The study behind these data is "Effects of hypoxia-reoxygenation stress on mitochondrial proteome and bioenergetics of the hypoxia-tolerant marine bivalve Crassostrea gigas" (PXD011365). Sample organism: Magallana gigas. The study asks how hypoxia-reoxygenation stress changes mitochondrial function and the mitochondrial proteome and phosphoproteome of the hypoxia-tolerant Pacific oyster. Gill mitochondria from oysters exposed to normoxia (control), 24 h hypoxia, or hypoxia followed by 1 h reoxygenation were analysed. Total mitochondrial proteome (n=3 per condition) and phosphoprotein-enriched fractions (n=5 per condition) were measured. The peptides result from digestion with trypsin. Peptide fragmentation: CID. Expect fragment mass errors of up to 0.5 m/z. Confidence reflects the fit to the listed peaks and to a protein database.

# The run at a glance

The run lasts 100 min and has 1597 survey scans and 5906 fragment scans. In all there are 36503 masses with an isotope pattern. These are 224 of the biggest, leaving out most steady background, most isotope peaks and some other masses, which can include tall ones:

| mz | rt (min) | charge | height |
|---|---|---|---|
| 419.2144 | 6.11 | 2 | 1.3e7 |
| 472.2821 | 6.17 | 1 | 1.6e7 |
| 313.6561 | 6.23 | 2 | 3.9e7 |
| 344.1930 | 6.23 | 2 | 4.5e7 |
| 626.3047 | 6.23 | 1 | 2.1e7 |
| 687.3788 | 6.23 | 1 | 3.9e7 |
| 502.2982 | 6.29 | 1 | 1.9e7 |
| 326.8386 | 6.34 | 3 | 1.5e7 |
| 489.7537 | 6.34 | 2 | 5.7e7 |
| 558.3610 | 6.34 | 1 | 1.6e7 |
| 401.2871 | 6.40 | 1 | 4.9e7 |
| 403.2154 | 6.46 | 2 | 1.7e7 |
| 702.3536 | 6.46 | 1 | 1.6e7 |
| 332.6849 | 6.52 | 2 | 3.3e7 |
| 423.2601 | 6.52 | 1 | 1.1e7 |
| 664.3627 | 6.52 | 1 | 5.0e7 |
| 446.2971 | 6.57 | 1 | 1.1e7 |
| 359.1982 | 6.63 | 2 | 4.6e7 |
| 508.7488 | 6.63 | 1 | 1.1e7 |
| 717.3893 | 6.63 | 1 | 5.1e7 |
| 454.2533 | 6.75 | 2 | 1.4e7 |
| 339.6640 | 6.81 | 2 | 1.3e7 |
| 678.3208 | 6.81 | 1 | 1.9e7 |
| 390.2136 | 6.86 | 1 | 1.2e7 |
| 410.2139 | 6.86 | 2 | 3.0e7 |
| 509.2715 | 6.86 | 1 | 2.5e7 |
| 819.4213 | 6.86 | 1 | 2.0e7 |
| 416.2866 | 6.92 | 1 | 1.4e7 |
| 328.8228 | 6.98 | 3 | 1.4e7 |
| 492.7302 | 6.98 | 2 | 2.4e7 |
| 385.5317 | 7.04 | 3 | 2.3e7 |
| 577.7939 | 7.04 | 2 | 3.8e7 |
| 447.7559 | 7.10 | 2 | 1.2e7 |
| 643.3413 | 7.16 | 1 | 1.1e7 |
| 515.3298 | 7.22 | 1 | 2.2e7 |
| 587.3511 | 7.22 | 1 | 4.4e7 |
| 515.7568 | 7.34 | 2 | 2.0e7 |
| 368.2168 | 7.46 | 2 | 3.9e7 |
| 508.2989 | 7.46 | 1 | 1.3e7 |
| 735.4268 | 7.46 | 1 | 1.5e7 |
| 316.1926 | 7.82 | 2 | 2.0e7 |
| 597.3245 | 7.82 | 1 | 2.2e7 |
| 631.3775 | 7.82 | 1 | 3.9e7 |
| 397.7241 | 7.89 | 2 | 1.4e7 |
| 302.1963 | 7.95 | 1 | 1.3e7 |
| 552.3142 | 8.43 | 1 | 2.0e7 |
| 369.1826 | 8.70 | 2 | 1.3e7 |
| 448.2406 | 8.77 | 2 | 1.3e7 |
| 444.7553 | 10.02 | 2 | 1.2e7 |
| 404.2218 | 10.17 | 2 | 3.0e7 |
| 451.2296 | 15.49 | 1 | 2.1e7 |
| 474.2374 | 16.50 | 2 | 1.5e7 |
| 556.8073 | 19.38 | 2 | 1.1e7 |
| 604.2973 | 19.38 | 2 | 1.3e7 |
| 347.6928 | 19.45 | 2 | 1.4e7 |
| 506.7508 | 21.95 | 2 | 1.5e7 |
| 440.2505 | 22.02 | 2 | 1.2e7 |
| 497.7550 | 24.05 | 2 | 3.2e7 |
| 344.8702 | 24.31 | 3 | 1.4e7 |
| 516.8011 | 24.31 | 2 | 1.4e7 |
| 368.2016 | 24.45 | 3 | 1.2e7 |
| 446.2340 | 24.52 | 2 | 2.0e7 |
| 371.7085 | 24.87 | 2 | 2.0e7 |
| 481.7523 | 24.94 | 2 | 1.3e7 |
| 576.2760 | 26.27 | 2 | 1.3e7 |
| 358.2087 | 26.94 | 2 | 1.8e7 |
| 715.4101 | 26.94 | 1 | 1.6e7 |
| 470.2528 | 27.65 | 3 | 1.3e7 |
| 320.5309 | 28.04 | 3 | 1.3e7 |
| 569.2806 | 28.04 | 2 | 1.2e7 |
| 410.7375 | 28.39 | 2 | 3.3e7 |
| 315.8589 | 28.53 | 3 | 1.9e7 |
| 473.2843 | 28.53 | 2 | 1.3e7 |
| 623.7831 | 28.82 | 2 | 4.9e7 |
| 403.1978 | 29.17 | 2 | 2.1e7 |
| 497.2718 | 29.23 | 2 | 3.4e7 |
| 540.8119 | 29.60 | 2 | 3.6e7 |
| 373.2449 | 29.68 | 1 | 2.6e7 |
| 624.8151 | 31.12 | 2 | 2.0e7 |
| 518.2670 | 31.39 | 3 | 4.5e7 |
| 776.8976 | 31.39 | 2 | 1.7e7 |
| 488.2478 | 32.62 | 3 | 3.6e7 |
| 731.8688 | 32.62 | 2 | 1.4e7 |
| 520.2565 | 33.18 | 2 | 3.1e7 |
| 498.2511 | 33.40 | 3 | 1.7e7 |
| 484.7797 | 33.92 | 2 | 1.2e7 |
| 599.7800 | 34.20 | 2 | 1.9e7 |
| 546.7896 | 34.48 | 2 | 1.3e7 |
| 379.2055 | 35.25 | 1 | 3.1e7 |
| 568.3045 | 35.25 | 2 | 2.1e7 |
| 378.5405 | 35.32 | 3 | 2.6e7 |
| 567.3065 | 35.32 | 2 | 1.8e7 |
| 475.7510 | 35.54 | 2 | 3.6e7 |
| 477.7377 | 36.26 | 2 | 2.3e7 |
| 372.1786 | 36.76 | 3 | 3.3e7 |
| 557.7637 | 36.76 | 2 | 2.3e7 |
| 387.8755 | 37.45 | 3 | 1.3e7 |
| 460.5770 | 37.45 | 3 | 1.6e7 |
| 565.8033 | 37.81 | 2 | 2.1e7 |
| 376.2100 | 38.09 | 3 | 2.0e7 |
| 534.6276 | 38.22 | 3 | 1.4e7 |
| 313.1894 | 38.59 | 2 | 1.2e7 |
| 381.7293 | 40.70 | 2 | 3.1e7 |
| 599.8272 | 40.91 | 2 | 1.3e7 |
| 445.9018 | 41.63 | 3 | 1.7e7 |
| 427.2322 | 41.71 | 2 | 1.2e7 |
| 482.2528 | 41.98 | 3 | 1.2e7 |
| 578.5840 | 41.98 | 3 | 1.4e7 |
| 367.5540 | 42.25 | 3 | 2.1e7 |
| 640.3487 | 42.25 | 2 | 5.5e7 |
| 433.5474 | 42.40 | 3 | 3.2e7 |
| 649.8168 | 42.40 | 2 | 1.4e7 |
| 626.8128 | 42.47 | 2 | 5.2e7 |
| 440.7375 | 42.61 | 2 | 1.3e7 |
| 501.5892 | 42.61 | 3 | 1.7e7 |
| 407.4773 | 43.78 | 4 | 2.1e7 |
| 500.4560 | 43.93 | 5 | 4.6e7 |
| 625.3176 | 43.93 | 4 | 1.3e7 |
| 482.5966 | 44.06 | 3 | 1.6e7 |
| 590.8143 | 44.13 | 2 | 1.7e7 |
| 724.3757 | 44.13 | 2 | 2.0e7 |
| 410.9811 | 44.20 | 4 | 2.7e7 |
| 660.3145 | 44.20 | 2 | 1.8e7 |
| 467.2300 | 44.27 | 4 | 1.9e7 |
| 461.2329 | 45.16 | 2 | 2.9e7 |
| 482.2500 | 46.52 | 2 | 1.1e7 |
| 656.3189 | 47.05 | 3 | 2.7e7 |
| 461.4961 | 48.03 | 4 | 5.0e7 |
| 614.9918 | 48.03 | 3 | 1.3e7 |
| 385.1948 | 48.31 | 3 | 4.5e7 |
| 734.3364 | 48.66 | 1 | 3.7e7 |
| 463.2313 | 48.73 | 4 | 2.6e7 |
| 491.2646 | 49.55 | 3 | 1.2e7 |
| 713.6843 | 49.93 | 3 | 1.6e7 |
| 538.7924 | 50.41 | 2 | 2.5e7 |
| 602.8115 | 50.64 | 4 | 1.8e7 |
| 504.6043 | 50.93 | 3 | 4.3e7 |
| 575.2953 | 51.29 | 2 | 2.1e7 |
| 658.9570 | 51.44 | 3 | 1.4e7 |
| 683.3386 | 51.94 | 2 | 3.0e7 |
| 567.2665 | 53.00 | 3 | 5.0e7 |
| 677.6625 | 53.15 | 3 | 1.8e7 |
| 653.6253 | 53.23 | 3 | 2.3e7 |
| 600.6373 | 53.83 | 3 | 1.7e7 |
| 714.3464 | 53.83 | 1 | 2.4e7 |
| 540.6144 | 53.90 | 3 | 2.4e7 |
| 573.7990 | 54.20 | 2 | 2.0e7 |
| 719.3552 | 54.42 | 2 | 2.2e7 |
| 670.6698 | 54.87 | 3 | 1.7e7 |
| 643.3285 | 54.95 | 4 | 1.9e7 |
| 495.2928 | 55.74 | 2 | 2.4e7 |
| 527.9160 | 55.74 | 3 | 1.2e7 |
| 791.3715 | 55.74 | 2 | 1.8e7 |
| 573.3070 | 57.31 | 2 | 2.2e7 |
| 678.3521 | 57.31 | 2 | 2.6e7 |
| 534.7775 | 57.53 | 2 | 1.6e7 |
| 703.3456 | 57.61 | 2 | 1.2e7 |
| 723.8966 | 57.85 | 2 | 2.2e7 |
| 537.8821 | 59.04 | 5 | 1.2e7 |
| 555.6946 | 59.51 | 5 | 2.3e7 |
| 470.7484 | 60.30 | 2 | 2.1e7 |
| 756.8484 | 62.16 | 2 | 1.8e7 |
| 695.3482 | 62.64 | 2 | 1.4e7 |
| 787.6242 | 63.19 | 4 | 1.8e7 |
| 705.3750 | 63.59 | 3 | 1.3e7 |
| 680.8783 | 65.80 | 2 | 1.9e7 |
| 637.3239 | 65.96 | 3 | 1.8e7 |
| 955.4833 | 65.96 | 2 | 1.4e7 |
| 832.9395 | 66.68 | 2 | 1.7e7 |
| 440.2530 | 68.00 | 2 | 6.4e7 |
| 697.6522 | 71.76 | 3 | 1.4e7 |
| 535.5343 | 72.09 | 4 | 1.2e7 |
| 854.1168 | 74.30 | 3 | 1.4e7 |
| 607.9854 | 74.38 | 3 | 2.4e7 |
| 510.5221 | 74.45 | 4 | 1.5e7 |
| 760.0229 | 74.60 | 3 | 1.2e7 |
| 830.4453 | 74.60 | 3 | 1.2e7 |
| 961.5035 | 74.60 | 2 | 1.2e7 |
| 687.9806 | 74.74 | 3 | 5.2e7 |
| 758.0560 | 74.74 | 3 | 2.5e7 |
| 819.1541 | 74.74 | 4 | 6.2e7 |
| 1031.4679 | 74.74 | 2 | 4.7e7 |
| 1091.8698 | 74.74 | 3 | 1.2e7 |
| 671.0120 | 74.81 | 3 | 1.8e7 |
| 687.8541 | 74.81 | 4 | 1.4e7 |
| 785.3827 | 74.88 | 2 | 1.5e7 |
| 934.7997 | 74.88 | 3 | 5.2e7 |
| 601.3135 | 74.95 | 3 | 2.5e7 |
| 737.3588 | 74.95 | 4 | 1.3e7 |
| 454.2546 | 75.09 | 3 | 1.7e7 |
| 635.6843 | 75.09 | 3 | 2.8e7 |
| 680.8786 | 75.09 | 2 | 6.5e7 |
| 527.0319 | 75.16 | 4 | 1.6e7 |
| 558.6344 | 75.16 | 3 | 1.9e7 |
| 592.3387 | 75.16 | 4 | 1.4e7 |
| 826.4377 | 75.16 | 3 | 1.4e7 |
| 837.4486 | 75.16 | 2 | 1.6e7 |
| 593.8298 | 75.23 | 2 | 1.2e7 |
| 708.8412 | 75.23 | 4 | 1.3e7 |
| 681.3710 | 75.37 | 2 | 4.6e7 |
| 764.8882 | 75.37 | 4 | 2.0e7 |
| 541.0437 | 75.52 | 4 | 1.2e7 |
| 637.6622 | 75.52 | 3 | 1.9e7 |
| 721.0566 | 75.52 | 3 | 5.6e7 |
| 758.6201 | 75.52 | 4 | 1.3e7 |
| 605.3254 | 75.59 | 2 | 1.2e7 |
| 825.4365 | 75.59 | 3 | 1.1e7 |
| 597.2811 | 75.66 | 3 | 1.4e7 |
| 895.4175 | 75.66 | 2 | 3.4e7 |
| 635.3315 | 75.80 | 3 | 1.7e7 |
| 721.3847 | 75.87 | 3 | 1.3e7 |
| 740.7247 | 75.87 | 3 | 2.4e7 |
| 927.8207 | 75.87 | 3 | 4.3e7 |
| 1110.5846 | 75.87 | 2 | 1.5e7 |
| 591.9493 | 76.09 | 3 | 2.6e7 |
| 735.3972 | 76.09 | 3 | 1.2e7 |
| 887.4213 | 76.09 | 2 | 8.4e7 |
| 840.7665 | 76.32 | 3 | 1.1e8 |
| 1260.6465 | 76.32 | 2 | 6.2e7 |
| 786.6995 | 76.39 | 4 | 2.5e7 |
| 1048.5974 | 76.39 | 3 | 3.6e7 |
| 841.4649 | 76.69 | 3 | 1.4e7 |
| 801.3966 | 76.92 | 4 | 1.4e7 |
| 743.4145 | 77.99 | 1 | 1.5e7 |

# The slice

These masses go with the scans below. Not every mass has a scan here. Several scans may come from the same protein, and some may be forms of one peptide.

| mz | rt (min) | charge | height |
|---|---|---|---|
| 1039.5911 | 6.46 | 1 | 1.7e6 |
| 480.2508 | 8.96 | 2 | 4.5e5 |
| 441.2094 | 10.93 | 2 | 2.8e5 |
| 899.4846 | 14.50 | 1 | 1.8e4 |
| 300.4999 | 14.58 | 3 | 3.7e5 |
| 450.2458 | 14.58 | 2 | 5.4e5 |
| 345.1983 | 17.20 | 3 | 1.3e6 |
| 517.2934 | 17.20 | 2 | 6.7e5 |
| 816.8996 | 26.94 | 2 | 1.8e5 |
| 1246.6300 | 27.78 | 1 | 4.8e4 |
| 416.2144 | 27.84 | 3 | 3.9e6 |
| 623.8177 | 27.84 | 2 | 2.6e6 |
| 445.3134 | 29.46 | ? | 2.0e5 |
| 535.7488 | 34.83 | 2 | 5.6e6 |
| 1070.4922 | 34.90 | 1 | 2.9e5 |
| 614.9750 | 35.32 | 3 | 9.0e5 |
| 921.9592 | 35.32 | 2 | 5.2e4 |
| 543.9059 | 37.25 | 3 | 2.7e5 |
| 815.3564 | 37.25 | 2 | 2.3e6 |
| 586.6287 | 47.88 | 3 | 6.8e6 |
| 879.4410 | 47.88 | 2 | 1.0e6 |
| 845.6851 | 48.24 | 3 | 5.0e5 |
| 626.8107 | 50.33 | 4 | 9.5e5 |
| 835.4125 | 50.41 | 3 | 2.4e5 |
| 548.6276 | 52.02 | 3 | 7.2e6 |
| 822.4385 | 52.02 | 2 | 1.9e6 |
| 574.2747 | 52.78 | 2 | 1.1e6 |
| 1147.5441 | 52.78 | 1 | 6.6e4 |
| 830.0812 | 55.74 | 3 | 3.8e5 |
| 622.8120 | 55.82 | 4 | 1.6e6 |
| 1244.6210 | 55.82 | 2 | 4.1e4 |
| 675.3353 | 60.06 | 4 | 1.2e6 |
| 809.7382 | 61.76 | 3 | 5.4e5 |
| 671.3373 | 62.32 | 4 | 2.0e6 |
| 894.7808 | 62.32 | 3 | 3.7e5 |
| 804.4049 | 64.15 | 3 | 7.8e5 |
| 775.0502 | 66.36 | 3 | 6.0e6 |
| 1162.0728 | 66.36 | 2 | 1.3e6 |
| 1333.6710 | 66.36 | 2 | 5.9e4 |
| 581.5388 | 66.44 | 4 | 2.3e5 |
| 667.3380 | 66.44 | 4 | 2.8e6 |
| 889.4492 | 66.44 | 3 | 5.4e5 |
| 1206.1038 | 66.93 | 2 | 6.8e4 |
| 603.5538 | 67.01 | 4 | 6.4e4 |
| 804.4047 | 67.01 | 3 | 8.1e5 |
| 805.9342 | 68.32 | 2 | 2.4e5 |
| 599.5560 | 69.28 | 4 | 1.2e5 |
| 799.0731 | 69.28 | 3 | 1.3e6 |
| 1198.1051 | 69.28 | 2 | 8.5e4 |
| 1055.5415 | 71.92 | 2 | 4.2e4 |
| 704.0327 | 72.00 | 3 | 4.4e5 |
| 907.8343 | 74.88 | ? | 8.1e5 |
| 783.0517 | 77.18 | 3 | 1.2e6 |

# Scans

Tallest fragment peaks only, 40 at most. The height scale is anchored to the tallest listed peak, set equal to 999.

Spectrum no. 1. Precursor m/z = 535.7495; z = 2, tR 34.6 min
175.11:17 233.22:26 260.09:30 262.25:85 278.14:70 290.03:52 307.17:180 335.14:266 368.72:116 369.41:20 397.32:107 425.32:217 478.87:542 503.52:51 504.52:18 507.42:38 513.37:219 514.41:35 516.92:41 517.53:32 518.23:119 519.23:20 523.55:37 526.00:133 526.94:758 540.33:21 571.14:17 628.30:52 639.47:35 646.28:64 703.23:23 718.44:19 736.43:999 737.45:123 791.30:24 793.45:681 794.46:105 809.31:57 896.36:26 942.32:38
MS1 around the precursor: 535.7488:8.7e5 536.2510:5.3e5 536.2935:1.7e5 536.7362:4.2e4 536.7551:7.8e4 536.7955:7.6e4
Sequence: GGYGPVDYSR (prob. 99%)
Explained peaks:
y_1+	175.11
b_3-H2O+	260.09
y_2+	262.25
b_3+	278.14
a_4+	307.17
b_4+	335.14
y_6++	368.72
y_7++	397.32
y_3+	425.32
y_8++	478.87
y_9++	507.42
b_6-H2O+	513.37
b_6-H2O+ 13C	514.41
p-H2O++	526.94
y_4+	540.33
b_7-H2O+	628.30
y_5+	639.47
b_7+	646.28
y_6-H2O+	718.44
y_6+	736.43
y_6+ 13C	737.45
b_8-H2O+	791.30
y_7+	793.45
y_7+ 13C	794.46
b_8+	809.31
b_9+	896.36

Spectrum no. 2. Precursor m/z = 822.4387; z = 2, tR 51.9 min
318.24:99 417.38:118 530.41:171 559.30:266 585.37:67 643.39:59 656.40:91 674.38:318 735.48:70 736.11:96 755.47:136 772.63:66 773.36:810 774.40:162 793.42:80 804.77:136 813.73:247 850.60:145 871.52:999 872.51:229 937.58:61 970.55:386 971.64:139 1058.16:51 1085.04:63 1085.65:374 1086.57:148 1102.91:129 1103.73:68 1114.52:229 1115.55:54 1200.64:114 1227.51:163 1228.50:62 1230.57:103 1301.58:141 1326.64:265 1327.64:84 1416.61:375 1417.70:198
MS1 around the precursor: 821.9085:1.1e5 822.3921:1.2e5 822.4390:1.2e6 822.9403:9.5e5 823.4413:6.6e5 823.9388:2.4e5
Sequence: VKDTDDVPMILVGNK (prob. 99%)
Explained peaks:
y_3+	318.24
y_4+	417.38
y_5+	530.41
b_5+	559.30
y_6+	643.39
b_6-H2O+	656.40
b_6+	674.38
b_7-H2O+	755.47
b_7+	773.36
p-H2O++	813.73
y_8+	871.52
y_8+ 13C	872.51
y_9+	970.55
y_9+ 13C	971.64
y_10+	1085.65
y_10+ 13C	1086.57
b_10+	1114.52
b_10+ 13C	1115.55
y_11+	1200.64
b_11+	1227.51
b_11+ 13C	1228.50
y_12+	1301.58
b_12+	1326.64
b_12+ 13C	1327.64
y_13+	1416.61
y_13+ 13C	1417.70

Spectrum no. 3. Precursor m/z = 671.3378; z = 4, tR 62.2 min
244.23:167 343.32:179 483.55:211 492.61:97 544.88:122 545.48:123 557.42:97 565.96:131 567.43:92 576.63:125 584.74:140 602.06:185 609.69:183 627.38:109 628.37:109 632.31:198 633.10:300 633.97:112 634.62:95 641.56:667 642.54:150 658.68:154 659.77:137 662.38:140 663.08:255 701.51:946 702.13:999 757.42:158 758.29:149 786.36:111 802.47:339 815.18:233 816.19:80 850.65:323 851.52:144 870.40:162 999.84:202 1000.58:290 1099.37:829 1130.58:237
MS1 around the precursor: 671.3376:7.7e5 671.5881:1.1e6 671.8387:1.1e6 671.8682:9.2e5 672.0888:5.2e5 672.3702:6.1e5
Sequence: MHQLENTEANIALEPLLM(+15.99)AEKDR (prob. 90%)
Explained peaks:
y_9++	544.88
y_15+++	567.43
b_10++	584.74
b_11-H2O++	632.31
b_11++	641.56
y_12++	701.51
y_14++	815.18
y_15++	850.65

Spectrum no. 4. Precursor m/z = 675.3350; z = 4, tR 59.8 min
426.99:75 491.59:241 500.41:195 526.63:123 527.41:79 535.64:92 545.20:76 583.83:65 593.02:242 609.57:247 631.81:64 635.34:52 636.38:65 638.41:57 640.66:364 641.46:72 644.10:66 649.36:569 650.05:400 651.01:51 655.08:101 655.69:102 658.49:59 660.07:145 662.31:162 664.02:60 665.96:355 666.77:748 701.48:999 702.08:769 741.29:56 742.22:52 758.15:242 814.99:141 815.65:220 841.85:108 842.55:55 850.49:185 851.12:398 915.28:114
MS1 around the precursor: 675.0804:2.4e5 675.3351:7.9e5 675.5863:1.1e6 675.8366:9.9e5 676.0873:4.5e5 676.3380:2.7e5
Relative to scan 3, the neutral mass is about 15.99 Da heavier. Recurring here: that scan's y_9++ and y_12++. Shifted by that mass, divided by the ion's charge: scan 3's b_10++ to 593.02, b_11++ to 649.36.
Sequence: M(+15.99)HQLENTEANIALEPLLM(+15.99)AEKDR (prob. 99%)
Explained peaks:
b_4+	526.63
y_9++	545.20
b_10++	593.02
y_10++	609.57
b_11-H2O++	640.66
b_11++	649.36
b_5+	655.69
y_11++	665.96
y_12++	701.48
y_13++	758.15
y_15-H2O++	841.85
y_16++	915.28

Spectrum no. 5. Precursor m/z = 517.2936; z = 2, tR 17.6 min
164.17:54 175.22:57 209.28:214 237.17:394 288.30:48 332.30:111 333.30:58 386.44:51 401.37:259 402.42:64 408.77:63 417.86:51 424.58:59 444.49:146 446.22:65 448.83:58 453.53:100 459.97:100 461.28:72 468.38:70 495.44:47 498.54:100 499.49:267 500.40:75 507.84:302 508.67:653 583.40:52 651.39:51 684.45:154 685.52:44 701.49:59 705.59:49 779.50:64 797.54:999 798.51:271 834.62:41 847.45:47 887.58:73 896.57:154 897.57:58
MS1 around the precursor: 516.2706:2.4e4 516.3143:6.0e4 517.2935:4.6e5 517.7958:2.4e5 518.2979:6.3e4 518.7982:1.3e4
Sequence: HVLTHLGEK (prob. 99%)
Explained peaks:
a_2+	209.28
b_2+	237.17
b_3-H2O+	332.30
b_8++	444.49
y_8++	448.83
p-H2O++	508.67
y_5+	583.40
y_6+	684.45
y_6+ 13C	685.52
b_6+	701.49
y_7-H2O+	779.50
y_7+	797.54
y_7+ 13C	798.51
b_8+	887.58
y_8+	896.57
y_8+ 13C	897.57

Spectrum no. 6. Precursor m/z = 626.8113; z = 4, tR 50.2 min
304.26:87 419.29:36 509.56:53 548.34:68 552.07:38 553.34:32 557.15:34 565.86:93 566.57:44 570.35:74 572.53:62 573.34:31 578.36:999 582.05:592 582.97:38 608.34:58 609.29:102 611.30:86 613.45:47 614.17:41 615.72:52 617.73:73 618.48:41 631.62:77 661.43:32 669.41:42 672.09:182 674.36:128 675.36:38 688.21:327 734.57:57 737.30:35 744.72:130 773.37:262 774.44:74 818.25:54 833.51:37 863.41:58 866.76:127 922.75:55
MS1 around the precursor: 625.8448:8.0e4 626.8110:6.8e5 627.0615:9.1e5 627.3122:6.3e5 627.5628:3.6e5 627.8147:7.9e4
Sequence: VKDTDDVPM(+15.99)ILVGNKSDLEDER (prob. 99%)
Explained peaks:
y_2+	304.26
y_3+	419.29
y_4+	548.34
y_9++	553.34
b_10++	565.86
y_15+++	578.36
y_10++	582.05
y_16+++	611.30
y_5+	661.43
b_12++	672.09
b_6+	674.36
b_6+ 13C	675.36
y_12++	688.21
y_13++	744.72
b_7+	773.37
b_7+ 13C	774.44
y_7+	863.41
y_15++	866.76
b_17++	922.75

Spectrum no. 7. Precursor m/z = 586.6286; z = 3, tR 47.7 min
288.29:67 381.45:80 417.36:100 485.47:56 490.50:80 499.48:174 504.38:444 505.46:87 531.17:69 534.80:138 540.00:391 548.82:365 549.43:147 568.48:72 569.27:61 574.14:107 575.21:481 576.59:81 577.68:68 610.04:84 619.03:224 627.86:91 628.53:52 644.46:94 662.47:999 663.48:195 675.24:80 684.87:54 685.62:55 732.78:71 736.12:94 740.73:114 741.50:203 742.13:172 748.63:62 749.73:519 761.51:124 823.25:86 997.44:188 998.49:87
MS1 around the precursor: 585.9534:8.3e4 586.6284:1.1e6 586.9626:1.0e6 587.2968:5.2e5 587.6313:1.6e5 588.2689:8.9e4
Sequence: IFDKDGTGYVSASELR (prob. 99%)
Explained peaks:
y_2+	288.29
y_7++	381.45
y_3+	417.36
b_9-H2O++	490.50
b_9++	499.48
y_4+ or b_4+	504.38
b_10-H2O++	540.00
b_10++	548.82
y_5+	575.21
b_12-H2O++ or y_12-H2O++	619.03
y_12++ or b_12++	627.86
y_6-H2O+	644.46
y_6+	662.47
y_6+ 13C	663.48
b_14++	736.12
y_14++	749.73
y_7+	761.51
y_15++	823.25
b_9+	997.44
b_9+ 13C	998.49

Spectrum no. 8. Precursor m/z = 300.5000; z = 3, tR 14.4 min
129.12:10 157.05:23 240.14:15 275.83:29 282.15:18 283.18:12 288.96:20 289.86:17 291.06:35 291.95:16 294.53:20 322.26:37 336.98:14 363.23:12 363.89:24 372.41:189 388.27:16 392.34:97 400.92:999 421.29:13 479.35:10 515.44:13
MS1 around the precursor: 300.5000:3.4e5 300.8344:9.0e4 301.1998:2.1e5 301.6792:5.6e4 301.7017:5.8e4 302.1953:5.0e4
Sequence: VGANHVFR (prob. 99%)
Explained peaks:
b_2+	157.05
y_2+	322.26
y_6++	372.41
y_7-NH3++	392.34
y_7++	400.92

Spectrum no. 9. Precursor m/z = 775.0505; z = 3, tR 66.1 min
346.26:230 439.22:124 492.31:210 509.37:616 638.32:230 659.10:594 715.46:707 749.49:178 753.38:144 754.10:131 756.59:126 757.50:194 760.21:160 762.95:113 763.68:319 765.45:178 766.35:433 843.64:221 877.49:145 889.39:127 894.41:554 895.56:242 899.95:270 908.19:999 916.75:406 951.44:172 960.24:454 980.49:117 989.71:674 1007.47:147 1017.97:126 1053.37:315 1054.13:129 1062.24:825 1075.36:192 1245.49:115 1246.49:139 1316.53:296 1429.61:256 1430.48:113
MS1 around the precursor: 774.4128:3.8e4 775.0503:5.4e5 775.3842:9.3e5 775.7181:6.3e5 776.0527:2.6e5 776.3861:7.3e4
Sequence: SIGFSPTQADLQAIQQEYGNR (prob. 99%)
Explained peaks:
y_3+	346.26
b_5+	492.31
y_4+	509.37
y_5+	638.32
b_13++	659.10
b_14++	715.46
y_13++	753.38
y_6+	766.35
b_16++	843.64
y_7-NH3+	877.49
b_9+	889.39
y_7+	894.41
y_7+ 13C	895.56
b_17++	908.19
y_16++	916.75
y_17++	960.24
b_18-H2O++	980.49
b_18++	989.71
y_8+	1007.47
b_19++	1017.97
y_19++	1062.24
b_20++	1075.36
b_12+	1245.49
b_13+	1316.53
b_14+	1429.61
b_14+ 13C	1430.48

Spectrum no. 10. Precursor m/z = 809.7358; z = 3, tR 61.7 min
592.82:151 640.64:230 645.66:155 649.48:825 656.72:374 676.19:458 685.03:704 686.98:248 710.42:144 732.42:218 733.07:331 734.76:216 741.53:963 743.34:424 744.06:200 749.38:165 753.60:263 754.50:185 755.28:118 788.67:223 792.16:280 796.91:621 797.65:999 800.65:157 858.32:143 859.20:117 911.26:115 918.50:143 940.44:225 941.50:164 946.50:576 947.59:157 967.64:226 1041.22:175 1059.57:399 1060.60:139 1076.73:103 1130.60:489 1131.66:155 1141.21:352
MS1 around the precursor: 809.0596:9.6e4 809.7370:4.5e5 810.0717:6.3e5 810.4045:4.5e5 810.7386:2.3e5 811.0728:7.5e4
Sequence: M(+15.99)HQLENTEANIALEPLLM(+15.99)AEK (prob. 90%)
Explained peaks:
b_10++	592.82
b_11++	649.48
b_12++	685.03
b_13-H2O++	732.42
b_13++	741.53
b_16++	911.26
y_8+	946.50
y_8+ 13C	947.59
b_17++	967.64
b_18++	1041.22
y_9+	1059.57
y_9+ 13C	1060.60
b_19++	1076.73
y_10+	1130.60
y_10+ 13C	1131.66

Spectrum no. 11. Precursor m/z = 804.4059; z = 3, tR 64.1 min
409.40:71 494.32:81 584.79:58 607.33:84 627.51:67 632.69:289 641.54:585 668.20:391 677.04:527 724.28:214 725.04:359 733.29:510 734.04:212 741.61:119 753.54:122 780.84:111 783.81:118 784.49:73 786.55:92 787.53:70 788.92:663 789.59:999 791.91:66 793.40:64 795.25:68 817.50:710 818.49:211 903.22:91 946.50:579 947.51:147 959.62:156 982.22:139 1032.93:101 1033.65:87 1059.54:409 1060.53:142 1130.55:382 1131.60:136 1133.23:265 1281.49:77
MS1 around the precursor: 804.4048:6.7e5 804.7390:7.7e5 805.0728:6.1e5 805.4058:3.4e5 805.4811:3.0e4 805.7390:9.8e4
Against scan 10, this peptide measures about 15.99 Da lighter. The peaks in common include that scan's y_8+, y_9+ and y_10+. Shifted by that mass, divided by the ion's charge: scan 10's b_10++ to 584.79, b_11++ to 641.54, b_12++ to 677.04, b_13++ to 733.29, b_16++ to 903.22.
Sequence: MHQLENTEANIALEPLLM(+15.99)AEK (prob. 99%)
Explained peaks:
y_7++	409.40
y_4+	494.32
b_10++	584.79
y_5+	607.33
b_11++	641.54
b_12++	677.04
b_13-H2O++	724.28
b_13++	733.29
b_14-H2O++	788.92
y_7+	817.50
y_7+ 13C	818.49
b_16++	903.22
y_8+	946.50
y_8+ 13C	947.51
b_17++	959.62
b_18++	1032.93
y_9+	1059.54
y_9+ 13C	1060.53
y_10+	1130.55
y_10+ 13C	1131.60
b_20++	1133.23
b_11+	1281.49

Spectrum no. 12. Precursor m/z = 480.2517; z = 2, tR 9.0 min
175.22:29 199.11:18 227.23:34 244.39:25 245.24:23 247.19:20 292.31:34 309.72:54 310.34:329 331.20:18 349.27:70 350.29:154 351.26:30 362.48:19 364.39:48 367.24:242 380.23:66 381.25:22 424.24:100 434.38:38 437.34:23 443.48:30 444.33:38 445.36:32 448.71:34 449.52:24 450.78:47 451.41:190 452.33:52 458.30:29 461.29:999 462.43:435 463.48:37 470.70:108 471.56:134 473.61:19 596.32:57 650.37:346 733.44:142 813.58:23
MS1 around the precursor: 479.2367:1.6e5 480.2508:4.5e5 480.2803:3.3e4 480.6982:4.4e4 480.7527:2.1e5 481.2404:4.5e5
Sequence: LIHNGDYK (prob. 55%)
Explained peaks:
b_2+	227.23
y_2-H2O+	292.31
y_2+	310.34
b_3+	364.39
y_6++	367.24
b_4-NH3+	461.29
p-H2O++	471.56
y_5+	596.32
b_6+	650.37
y_6+	733.44
b_7+	813.58

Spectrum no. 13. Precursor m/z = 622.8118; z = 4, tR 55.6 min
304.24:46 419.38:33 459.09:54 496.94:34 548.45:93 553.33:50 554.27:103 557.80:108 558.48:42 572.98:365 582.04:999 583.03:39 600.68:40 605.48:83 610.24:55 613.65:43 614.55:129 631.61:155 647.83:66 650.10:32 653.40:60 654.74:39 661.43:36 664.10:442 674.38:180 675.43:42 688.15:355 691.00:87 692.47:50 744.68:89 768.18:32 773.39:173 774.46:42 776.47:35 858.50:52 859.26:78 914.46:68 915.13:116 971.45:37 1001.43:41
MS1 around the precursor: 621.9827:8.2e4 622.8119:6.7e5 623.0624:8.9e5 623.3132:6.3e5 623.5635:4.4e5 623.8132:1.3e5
Relative to scan 6, the neutral mass is about 16.00 Da lighter. Recurring here: that scan's y_2+, y_3+, y_4+, y_5+, y_9++, y_10++, y_12++ and y_13++. Moved by the same mass, divided by the ion's charge: scan 6's b_10++ to 557.80, b_12++ to 664.10, b_17++ to 914.46, y_15++ to 858.50, y_15+++ to 572.98.
Sequence: VKDTDDVPMILVGNKSDLEDER (prob. 99%)
Explained peaks:
y_2+	304.24
y_3+	419.38
y_4+	548.45
y_9++	553.33
b_10++	557.80
y_15+++	572.98
y_10++	582.04
b_11-H2O++	605.48
b_11++	614.55
y_11++	631.61
y_5+	661.43
b_12++	664.10
b_6+	674.38
b_6+ 13C	675.43
y_12++	688.15
b_19+++	691.00
b_13++	692.47
y_13++	744.68
b_7+	773.39
b_7+ 13C	774.46
y_6+	776.47
y_15++	858.50
b_17++	914.46
b_9+	1001.43

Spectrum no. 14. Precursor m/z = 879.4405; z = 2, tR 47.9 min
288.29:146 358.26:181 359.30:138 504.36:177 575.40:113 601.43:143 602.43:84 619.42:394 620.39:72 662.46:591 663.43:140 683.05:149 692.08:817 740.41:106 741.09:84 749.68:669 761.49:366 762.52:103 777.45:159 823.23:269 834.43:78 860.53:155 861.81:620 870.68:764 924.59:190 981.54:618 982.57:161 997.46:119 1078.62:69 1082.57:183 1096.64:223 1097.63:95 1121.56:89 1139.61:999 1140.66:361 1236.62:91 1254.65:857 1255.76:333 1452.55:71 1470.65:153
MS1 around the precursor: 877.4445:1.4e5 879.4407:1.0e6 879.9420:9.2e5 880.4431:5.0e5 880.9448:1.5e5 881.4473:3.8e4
The same neutral mass as scan 7, at another charge and at about the same time. Shared peaks include that scan's b_9+, y_2+, y_5+, y_6+, y_7+, y_14++ and y_15++.
Sequence: IFDKDGTGYVSASELR (prob. 99%)
Explained peaks:
y_2+	288.29
b_3-H2O+	358.26
y_4+ or b_4+	504.36
y_5+	575.40
b_5-H2O+	601.43
b_5+	619.42
b_5+ 13C	620.39
y_6+	662.46
y_6+ 13C	663.43
y_13-H2O++	683.05
y_13++	692.08
y_14-H2O++	740.41
y_14++	749.68
y_7+	761.49
y_7+ 13C	762.52
b_7+	777.45
y_15++	823.23
b_8+	834.43
p-H2O++	870.68
y_8+	924.59
y_9+	981.54
y_9+ 13C	982.57
b_9+	997.46
b_10-H2O+	1078.62
y_10+	1082.57
b_10+	1096.64
b_10+ 13C	1097.63
y_11-H2O+	1121.56
y_11+	1139.61
y_11+ 13C	1140.66
b_12-H2O+ or y_12-H2O+	1236.62
y_12+	1254.65
y_12+ 13C	1255.76
b_14-H2O+	1452.55
b_14+	1470.65

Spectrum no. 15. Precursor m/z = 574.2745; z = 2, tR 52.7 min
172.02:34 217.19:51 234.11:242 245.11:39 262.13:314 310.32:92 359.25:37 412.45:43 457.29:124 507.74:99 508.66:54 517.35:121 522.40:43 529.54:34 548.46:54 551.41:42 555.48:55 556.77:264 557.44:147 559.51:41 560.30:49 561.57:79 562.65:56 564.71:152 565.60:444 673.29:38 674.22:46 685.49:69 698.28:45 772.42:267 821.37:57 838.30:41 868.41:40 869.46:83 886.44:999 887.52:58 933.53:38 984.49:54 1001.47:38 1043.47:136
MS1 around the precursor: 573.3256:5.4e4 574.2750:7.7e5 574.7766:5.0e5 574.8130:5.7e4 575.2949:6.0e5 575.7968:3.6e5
Sequence: NFNSDLFYK (prob. 99%)
Explained peaks:
a_2+	234.11
b_2-NH3+	245.11
b_2+	262.13
y_2+	310.32
b_3-NH3+	359.25
y_3+	457.29
y_8++	517.35
b_5-H2O+	560.30
p-H2O++	565.60
b_6-H2O+	673.29
b_6-NH3+	674.22
y_5+	685.49
y_6+	772.42
b_7-NH3+	821.37
b_7+	838.30
y_7-H2O+	868.41
y_7-NH3+	869.46
y_7+	886.44
y_7+ 13C	887.52
b_8-NH3+	984.49
b_8+	1001.47

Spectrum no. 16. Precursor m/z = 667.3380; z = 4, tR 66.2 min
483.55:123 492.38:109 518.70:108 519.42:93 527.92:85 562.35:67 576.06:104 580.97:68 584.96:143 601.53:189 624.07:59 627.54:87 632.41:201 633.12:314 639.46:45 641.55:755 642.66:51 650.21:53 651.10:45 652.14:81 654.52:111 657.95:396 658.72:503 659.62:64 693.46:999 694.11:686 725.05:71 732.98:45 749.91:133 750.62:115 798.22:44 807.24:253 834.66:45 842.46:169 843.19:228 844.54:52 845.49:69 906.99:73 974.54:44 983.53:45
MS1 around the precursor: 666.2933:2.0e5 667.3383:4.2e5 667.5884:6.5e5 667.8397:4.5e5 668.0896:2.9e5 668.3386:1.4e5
Compared with scan 3, the neutral mass is about 16.00 Da lighter. The peaks in common include that scan's b_10++ and b_11++. Shifted by that mass, divided by the ion's charge: scan 3's y_12++ to 693.46, y_14++ to 807.24, y_15++ to 842.46.
Sequence: MHQLENTEANIALEPLLMAEKDR (prob. 90%)
Explained peaks:
b_8++ or b_4-H2O+	492.38
b_9++	527.92
b_10++	584.96
y_10++	601.53
b_11-H2O++	632.41
b_5+	639.46
b_11++	641.55
y_11++	657.95
y_12++	693.46
y_13++	749.91
y_14++	807.24
y_15++	842.46
y_7-H2O+	844.54
y_7-NH3+	845.49
y_16++	906.99
b_8+	983.53

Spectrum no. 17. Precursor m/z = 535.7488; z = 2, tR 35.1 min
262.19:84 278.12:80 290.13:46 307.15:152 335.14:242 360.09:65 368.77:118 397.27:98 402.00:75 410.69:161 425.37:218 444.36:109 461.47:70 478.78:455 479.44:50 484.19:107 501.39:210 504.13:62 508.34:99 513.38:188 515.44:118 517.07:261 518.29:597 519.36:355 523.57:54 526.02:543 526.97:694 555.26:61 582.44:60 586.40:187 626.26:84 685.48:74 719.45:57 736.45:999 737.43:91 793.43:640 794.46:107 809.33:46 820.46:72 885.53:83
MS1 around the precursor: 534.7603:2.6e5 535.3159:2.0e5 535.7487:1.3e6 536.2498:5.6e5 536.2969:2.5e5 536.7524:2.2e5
Same precursor as scan 1. Shared peaks include that scan's b_8+, y_2+, y_3+, y_6+, y_6++, y_7+, y_7++ and y_8++.
Sequence: GGYGPVDYSR (prob. 99%)
Explained peaks:
y_2+	262.19
b_3+	278.12
a_4+	307.15
b_4+	335.14
y_6++	368.77
y_7++	397.27
y_3+	425.37
y_8++	478.78
b_6-H2O+	513.38
p-H2O++	526.97
y_6-NH3+	719.45
y_6+	736.45
y_6+ 13C	737.43
y_7+	793.43
y_7+ 13C	794.46
b_8+	809.33

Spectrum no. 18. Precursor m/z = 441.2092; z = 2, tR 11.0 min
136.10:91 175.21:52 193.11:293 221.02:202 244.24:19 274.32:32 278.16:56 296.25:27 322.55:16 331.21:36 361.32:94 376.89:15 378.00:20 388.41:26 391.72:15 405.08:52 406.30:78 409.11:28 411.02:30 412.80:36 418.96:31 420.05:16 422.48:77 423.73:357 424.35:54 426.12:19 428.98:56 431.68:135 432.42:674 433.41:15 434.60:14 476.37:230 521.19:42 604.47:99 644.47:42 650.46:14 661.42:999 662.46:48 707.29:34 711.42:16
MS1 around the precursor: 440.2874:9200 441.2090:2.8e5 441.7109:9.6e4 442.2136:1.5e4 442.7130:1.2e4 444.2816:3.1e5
Sequence: GYGQDSVR (prob. 99%)
Explained peaks:
Y immonium	136.10
y_1+	175.21
a_2+	193.11
b_2+	221.02
y_2+	274.32
b_3+	278.16
y_6++	331.21
y_3+	361.32
b_4+	406.30
y_7++	412.80
p-H2O++	432.42
y_4+	476.37
b_5+	521.19
y_5+	604.47
y_6-NH3+	644.47
y_6+	661.42
y_6+ 13C	662.46
b_7+	707.29

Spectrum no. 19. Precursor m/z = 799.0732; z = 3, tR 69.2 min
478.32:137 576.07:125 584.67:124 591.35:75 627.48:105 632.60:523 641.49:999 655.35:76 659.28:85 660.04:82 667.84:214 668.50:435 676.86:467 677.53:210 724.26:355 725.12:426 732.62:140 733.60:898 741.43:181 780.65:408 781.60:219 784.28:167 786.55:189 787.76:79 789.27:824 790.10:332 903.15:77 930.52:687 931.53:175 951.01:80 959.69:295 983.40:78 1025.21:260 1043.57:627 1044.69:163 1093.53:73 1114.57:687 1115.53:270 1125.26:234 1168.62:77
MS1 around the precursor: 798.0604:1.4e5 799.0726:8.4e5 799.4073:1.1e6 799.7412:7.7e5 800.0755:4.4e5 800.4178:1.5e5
Against scan 11, this peptide measures about 16.00 Da lighter. Shared peaks include scan 11's b_10++, b_11++, b_12++, b_13++, b_16++ and b_17++. Shifted by that mass, divided by the ion's charge: that scan's b_18++ to 1025.21, b_20++ to 1125.26, y_4+ to 478.32, y_5+ to 591.35, y_8+ to 930.52.
Sequence: MHQLENTEANIALEPLLMAEK (prob. 90%)
Explained peaks:
y_4+	478.32
b_10++	584.67
y_5+	591.35
b_11++	641.49
b_12-H2O++	667.84
b_12++	676.86
b_13++	733.60
b_16++	903.15
y_8+	930.52
y_8+ 13C	931.53
b_17++	959.69
b_8+	983.40
b_18++	1025.21
y_9+	1043.57
y_9+ 13C	1044.69
y_10+	1114.57
y_10+ 13C	1115.53
b_20++	1125.26
b_10+	1168.62

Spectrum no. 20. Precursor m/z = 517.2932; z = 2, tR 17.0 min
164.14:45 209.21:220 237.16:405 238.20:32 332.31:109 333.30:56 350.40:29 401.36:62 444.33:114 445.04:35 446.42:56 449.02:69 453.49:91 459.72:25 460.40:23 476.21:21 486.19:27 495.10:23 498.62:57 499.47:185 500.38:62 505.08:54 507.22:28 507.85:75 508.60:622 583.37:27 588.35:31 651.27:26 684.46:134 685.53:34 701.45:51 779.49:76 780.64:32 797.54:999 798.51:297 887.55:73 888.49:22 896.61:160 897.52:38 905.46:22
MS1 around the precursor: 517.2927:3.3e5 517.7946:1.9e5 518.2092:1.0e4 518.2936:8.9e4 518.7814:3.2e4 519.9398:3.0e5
Same precursor as scan 5. Recurring here: that scan's b_6+, b_8+, b_8++, y_5+, y_6+, y_7+, y_8+ and y_8++.
Sequence: HVLTHLGEK (prob. 99%)
Explained peaks:
a_2+	209.21
b_2+	237.16
b_3-H2O+	332.31
b_3+	350.40
b_8++	444.33
y_4+	446.42
y_8++	449.02
p-H2O++	508.60
y_5+	583.37
b_5+	588.35
y_6+	684.46
y_6+ 13C	685.53
b_6+	701.45
y_7-H2O+	779.49
y_7-H2O+ 13C	780.64
y_7+	797.54
y_7+ 13C	798.51
b_8+	887.55
b_8+ 13C	888.49
y_8+	896.61
y_8+ 13C	897.52

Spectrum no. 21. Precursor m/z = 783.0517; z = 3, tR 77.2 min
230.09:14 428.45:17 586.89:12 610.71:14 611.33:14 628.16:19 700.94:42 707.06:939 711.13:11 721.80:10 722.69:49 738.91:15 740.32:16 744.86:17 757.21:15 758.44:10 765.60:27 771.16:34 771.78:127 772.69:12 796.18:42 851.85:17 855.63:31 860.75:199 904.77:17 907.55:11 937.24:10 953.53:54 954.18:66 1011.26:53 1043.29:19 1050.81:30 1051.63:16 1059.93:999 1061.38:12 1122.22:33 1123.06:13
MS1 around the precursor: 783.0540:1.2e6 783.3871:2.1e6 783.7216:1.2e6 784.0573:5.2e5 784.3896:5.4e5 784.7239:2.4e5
Sequence: DNPDWEFGTLFGLPIFHDVK (prob. 99%)
Explained peaks:
y_18+++	707.06
y_13++	722.69
y_14++	796.18
y_7+	855.63
y_15++	860.75
y_16++	953.53
y_17++	1011.26
y_18-H2O++	1050.81
y_18++	1059.93

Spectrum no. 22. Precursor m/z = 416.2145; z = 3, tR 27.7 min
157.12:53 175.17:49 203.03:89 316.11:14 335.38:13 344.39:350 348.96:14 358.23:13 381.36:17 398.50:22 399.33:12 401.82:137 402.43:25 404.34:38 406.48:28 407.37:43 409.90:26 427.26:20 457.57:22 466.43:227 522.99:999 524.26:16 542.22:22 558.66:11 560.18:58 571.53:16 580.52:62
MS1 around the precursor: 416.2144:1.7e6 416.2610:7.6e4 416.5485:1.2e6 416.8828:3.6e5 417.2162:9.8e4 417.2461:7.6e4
Sequence: SDLEDERVVGK (prob. 99%)
Explained peaks:
a_2+	175.17
b_2+	203.03
y_6++	344.39
y_7++	401.82
y_8++	466.43
y_9++	522.99
b_5+	560.18
y_10++	580.52

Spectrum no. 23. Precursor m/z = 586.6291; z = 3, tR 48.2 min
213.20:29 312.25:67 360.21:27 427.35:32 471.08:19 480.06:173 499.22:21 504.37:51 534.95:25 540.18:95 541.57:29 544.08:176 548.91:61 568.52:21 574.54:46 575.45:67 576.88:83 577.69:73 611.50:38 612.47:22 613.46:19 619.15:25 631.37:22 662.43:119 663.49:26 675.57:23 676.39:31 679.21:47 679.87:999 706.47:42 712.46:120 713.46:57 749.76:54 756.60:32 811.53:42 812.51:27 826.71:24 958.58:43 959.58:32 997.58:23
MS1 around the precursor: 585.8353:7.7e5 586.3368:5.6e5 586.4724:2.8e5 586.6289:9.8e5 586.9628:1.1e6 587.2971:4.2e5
Same neutral mass as scan 14, in a different charge state and at about the same time. Shared peaks include that scan's b_9+, y_5+ and y_6+.
Sequence: IFDKDGTGYVSASELR (prob. 90%)
Explained peaks:
b_9++	499.22
b_10-H2O++ or b_10-NH3++	540.18
y_5+	575.45
y_6+	662.43
y_6+ 13C	663.49
b_6+	676.39
b_9+	997.58

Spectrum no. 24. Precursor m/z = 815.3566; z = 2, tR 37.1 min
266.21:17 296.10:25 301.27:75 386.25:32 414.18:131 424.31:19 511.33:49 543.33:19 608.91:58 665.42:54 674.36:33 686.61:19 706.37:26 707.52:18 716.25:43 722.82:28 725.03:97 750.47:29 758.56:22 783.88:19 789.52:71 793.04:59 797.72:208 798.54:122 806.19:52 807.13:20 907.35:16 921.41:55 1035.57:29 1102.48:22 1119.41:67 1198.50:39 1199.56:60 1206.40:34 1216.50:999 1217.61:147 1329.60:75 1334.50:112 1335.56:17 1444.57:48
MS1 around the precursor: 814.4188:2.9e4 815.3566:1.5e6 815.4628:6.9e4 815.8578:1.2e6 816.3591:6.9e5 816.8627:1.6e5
Sequence: NADIPSNEDYSKNY (prob. 99%)
Explained peaks:
y_2+	296.10
b_3+	301.27
a_4+	386.25
b_4+	414.18
y_3+	424.31
y_10++	608.91
y_11++	665.42
y_5+	674.36
y_12++	722.82
b_13++	725.03
y_13++	758.56
y_6+	789.52
y_10-H2O+	1198.50
y_10-NH3+	1199.56
b_11+	1206.40
y_10+	1216.50
y_10+ 13C	1217.61
y_11+	1329.60
b_12+	1334.50
b_12+ 13C	1335.56
y_12+	1444.57

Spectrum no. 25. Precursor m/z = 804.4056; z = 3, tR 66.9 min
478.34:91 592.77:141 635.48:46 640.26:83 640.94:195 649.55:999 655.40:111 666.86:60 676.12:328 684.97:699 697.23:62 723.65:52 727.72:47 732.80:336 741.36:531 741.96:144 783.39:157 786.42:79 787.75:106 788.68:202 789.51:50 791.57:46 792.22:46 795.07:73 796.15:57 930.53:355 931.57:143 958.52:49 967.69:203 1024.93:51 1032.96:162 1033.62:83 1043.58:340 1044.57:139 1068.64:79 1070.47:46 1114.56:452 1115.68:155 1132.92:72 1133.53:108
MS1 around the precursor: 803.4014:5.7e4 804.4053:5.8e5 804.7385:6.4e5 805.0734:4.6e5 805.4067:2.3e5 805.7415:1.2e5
Relative to scan 10, the neutral mass is about 15.99 Da lighter. Shared peaks include that scan's b_10++, b_11++, b_12++, b_13++ and b_17++. Shifted by that mass, divided by the ion's charge: scan 10's b_18++ to 1032.96, b_19++ to 1068.64, y_8+ to 930.53, y_9+ to 1043.58, y_10+ to 1114.56.
Sequence: M(+15.99)HQLENTEANIALEPLLMAEK (prob. 99%)
Explained peaks:
y_4+	478.34
b_10++	592.77
b_11-H2O++	640.26
b_11++	649.55
b_5+	655.40
b_12-H2O++	676.12
b_12++	684.97
b_13++	741.36
y_7-H2O+	783.39
y_8+	930.53
y_8+ 13C	931.57
b_17-H2O++	958.52
b_17++	967.69
b_18++	1032.96
y_9+	1043.58
y_9+ 13C	1044.57
b_19++	1068.64
b_9+	1070.47
y_10+	1114.56
y_10+ 13C	1115.68
b_20++	1133.53

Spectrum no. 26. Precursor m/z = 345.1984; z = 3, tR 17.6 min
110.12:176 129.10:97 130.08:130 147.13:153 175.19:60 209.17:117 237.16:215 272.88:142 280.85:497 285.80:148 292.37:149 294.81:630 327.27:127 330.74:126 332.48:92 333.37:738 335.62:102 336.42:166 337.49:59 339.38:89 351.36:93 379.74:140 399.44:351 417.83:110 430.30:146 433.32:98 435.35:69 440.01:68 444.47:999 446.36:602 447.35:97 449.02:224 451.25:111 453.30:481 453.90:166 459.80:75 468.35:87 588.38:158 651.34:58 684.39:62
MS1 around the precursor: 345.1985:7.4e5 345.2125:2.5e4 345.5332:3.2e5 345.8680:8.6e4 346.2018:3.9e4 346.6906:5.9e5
The same neutral mass as scan 5, at another charge and at about the same time. Shared peaks include that scan's b_2+, b_8++, y_6+ and y_8++.
Sequence: HVLTHLGEK (prob. 99%)
Explained peaks:
H immonium	110.12
y_1-H2O+	129.10
y_1-NH3+	130.08
y_1+	147.13
a_2+	209.17
b_2+	237.16
b_5-H2O++	285.80
y_5++	292.37
b_5++	294.81
y_3+	333.37
p-H2O+++	339.38
b_6++	351.36
b_7++	379.74
y_7++	399.44
b_4-H2O+	433.32
b_8-H2O++	435.35
y_8-H2O++	440.01
b_8++	444.47
y_4+	446.36
y_4+ 13C	447.35
y_8++	449.02
b_4+	451.25
b_5+	588.38
y_6+	684.39

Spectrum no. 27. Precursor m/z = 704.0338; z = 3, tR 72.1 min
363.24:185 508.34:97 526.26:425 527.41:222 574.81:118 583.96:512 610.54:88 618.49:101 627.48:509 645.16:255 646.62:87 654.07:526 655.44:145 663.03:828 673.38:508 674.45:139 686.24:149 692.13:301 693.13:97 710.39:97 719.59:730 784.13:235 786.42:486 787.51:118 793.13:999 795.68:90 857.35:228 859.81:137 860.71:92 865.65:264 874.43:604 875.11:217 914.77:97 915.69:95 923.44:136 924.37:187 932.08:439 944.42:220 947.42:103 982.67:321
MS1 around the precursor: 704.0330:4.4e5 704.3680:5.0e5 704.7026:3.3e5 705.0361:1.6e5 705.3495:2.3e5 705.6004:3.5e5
Sequence: NRPTGPTISELSAIFYDTK (prob. 99%)
Explained peaks:
y_3+	363.24
b_5-H2O+ or y_4-H2O+	508.34
y_4+ or b_5+	526.26
b_11-H2O++	574.81
b_11++	583.96
b_12-H2O++	618.49
b_12++	627.48
b_13-H2O++	654.07
b_13++	663.03
y_5+	673.38
y_5+ 13C	674.45
b_14-H2O++	710.39
b_14++	719.59
b_15-H2O++ or y_14-H2O++	784.13
y_6+	786.42
y_6+ 13C	787.51
y_14++ or b_15++	793.13
y_7+	857.35
b_16-H2O++	865.65
b_16++	874.43
b_9+	924.37
b_17++	932.08
y_8+	944.42
b_18++	982.67

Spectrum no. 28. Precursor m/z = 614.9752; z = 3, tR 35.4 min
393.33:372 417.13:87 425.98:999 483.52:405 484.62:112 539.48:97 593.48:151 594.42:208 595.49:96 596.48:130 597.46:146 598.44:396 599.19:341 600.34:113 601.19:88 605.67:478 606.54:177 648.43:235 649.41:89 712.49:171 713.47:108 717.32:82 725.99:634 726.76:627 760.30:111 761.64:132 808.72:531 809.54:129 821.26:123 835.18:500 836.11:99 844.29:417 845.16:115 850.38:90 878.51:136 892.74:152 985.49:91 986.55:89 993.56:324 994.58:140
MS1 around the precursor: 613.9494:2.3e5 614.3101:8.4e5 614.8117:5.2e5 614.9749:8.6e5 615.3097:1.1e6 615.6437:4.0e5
Sequence: RAPPPETEDSVRDAFR (prob. 99%)
Explained peaks:
y_3+	393.33
y_7++	425.98
y_8++	483.52
y_10++	598.44
b_6+	648.43
b_6+ 13C	649.41
b_13++	725.99
y_13++	760.30
b_14++	761.64
y_14++	808.72
b_15++	835.18
y_15++	844.29
y_7+	850.38
b_8+	878.51
b_9+	993.56
b_9+ 13C	994.58

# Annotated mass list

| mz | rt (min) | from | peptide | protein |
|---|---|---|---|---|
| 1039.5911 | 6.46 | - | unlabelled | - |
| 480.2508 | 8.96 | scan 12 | LIHNGDYK (uncertain) | Complement C1q-like protein 4 (K1QVI2), if the peptide is right |
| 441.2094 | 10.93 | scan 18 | GYGQDSVR | ParB/Sulfiredoxin domain-containing protein (A0A8W8LTR8) |
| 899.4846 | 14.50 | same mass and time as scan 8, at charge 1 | VGANHVFR | Complement C1q-like protein 4 (K1QVI2) |
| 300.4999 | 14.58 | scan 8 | VGANHVFR | Complement C1q-like protein 4 (K1QVI2) |
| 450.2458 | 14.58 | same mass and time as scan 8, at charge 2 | VGANHVFR | Complement C1q-like protein 4 (K1QVI2) |
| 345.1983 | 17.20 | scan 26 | HVLTHLGEK | Sulfhydryl light chain (A0A8W8I9X7) |
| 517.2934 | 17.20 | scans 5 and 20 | HVLTHLGEK | Sulfhydryl light chain (A0A8W8I9X7) |
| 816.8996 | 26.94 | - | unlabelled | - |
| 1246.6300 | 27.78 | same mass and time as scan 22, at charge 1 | SDLEDERVVGK | small monomeric GTPase (A0A8W8LJN0) |
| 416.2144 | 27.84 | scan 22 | SDLEDERVVGK | small monomeric GTPase (A0A8W8LJN0) |
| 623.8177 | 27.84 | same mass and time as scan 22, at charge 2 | SDLEDERVVGK | small monomeric GTPase (A0A8W8LJN0) |
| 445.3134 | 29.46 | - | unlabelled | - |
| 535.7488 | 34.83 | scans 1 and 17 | GGYGPVDYSR | NADH dehydrogenase [ubiquinone] 1 alpha subcomplex subunit 13 (A0A8W8IAL6) |
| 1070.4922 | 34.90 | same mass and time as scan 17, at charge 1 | GGYGPVDYSR | NADH dehydrogenase [ubiquinone] 1 alpha subcomplex subunit 13 (A0A8W8IAL6) |
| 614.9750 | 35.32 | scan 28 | RAPPPETEDSVRDAFR | Sulfhydryl light chain (A0A8W8I9X7) |
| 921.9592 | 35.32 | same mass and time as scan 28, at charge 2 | RAPPPETEDSVRDAFR | Sulfhydryl light chain (A0A8W8I9X7) |
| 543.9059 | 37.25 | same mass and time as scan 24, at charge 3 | NADIPSNEDYSKNY | NADH dehydrogenase [ubiquinone] 1 alpha subcomplex subunit 13 (A0A8W8IAL6) |
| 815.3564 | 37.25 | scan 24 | NADIPSNEDYSKNY | NADH dehydrogenase [ubiquinone] 1 alpha subcomplex subunit 13 (A0A8W8IAL6) |
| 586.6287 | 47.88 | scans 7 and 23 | IFDKDGTGYVSASELR | Sulfhydryl light chain (A0A8W8I9X7) |
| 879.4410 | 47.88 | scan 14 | IFDKDGTGYVSASELR | Sulfhydryl light chain (A0A8W8I9X7) |
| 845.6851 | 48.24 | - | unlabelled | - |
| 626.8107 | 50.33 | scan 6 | VKDTDDVPM(+15.99)ILVGNKSDLEDER | small monomeric GTPase (A0A8W8LJN0) |
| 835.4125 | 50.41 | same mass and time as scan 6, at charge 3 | VKDTDDVPM(+15.99)ILVGNKSDLEDER | small monomeric GTPase (A0A8W8LJN0) |
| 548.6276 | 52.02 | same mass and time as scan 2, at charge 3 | VKDTDDVPMILVGNK | small monomeric GTPase (A0A8W8LJN0) |
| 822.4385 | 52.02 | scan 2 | VKDTDDVPMILVGNK | small monomeric GTPase (A0A8W8LJN0) |
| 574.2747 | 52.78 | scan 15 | NFNSDLFYK | ParB/Sulfiredoxin domain-containing protein (A0A8W8LTR8) |
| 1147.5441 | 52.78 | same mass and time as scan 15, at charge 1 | NFNSDLFYK | ParB/Sulfiredoxin domain-containing protein (A0A8W8LTR8) |
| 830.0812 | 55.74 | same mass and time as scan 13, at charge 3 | VKDTDDVPMILVGNKSDLEDER | small monomeric GTPase (A0A8W8LJN0) |
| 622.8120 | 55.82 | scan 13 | VKDTDDVPMILVGNKSDLEDER | small monomeric GTPase (A0A8W8LJN0) |
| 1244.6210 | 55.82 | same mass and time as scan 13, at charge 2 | VKDTDDVPMILVGNKSDLEDER | small monomeric GTPase (A0A8W8LJN0) |
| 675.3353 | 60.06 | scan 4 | M(+15.99)HQLENTEANIALEPLLM(+15.99)AEKDR | NADH dehydrogenase [ubiquinone] 1 alpha subcomplex subunit 13 (A0A8W8IAL6) |
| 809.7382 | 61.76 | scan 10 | M(+15.99)HQLENTEANIALEPLLM(+15.99)AEK | NADH dehydrogenase [ubiquinone] 1 alpha subcomplex subunit 13 (A0A8W8IAL6) |
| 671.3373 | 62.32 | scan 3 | MHQLENTEANIALEPLLM(+15.99)AEKDR | NADH dehydrogenase [ubiquinone] 1 alpha subcomplex subunit 13 (A0A8W8IAL6) |
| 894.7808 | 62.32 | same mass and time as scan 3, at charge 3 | MHQLENTEANIALEPLLM(+15.99)AEKDR | NADH dehydrogenase [ubiquinone] 1 alpha subcomplex subunit 13 (A0A8W8IAL6) |
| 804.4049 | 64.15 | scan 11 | MHQLENTEANIALEPLLM(+15.99)AEK | NADH dehydrogenase [ubiquinone] 1 alpha subcomplex subunit 13 (A0A8W8IAL6) |
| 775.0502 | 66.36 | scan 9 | SIGFSPTQADLQAIQQEYGNR | Sulfhydryl light chain (A0A8W8I9X7) |
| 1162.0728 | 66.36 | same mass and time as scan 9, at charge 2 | SIGFSPTQADLQAIQQEYGNR | Sulfhydryl light chain (A0A8W8I9X7) |
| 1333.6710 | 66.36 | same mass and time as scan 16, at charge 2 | MHQLENTEANIALEPLLMAEKDR | NADH dehydrogenase [ubiquinone] 1 alpha subcomplex subunit 13 (A0A8W8IAL6) |
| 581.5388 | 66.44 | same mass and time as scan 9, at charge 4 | SIGFSPTQADLQAIQQEYGNR | Sulfhydryl light chain (A0A8W8I9X7) |
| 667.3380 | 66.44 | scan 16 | MHQLENTEANIALEPLLMAEKDR | NADH dehydrogenase [ubiquinone] 1 alpha subcomplex subunit 13 (A0A8W8IAL6) |
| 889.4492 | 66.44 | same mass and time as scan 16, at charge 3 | MHQLENTEANIALEPLLMAEKDR | NADH dehydrogenase [ubiquinone] 1 alpha subcomplex subunit 13 (A0A8W8IAL6) |
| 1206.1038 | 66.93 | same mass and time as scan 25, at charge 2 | M(+15.99)HQLENTEANIALEPLLMAEK | NADH dehydrogenase [ubiquinone] 1 alpha subcomplex subunit 13 (A0A8W8IAL6) |
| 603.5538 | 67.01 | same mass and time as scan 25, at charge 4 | M(+15.99)HQLENTEANIALEPLLMAEK | NADH dehydrogenase [ubiquinone] 1 alpha subcomplex subunit 13 (A0A8W8IAL6) |
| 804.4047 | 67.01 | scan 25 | M(+15.99)HQLENTEANIALEPLLMAEK | NADH dehydrogenase [ubiquinone] 1 alpha subcomplex subunit 13 (A0A8W8IAL6) |
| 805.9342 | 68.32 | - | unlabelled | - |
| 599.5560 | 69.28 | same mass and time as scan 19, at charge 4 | MHQLENTEANIALEPLLMAEK | NADH dehydrogenase [ubiquinone] 1 alpha subcomplex subunit 13 (A0A8W8IAL6) |
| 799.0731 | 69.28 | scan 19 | MHQLENTEANIALEPLLMAEK | NADH dehydrogenase [ubiquinone] 1 alpha subcomplex subunit 13 (A0A8W8IAL6) |
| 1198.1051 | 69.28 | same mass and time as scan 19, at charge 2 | MHQLENTEANIALEPLLMAEK | NADH dehydrogenase [ubiquinone] 1 alpha subcomplex subunit 13 (A0A8W8IAL6) |
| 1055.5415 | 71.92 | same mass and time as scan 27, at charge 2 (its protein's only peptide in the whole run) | NRPTGPTISELSAIFYDTK | Large ribosomal subunit protein mL42 (A0A8W8LRG5) (rests on one peptide) |
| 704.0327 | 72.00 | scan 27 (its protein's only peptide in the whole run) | NRPTGPTISELSAIFYDTK | Large ribosomal subunit protein mL42 (A0A8W8LRG5) (rests on one peptide) |
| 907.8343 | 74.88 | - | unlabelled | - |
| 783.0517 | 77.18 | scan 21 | DNPDWEFGTLFGLPIFHDVK | NADH dehydrogenase [ubiquinone] 1 alpha subcomplex subunit 13 (A0A8W8IAL6) |

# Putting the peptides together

- Scans 1, 3, 4, 10, 11, 16, 17, 19, 21, 24 and 25: 5 peptides of NADH dehydrogenase [ubiquinone] 1 alpha subcomplex subunit 13 (A0A8W8IAL6, Magallana gigas). These scans cover residues 17-26, 61-83, 102-121 and 164-177 of its 177 residues.
- Scans 2, 6, 13 and 22: 3 peptides of small monomeric GTPase (A0A8W8LJN0, Magallana gigas). These scans cover residues 108-133 of its 191 residues.
- Scans 5, 7, 9, 14, 20, 23, 26 and 28: 4 peptides of Sulfhydryl light chain (A0A8W8I9X7, Magallana gigas). These scans cover residues 38-58 and 72-112 of its 146 residues.
- Scans 15 and 18: 2 peptides of ParB/Sulfiredoxin domain-containing protein (A0A8W8LTR8, Magallana gigas). These scans cover residues 91-99 and 114-121 of its 139 residues.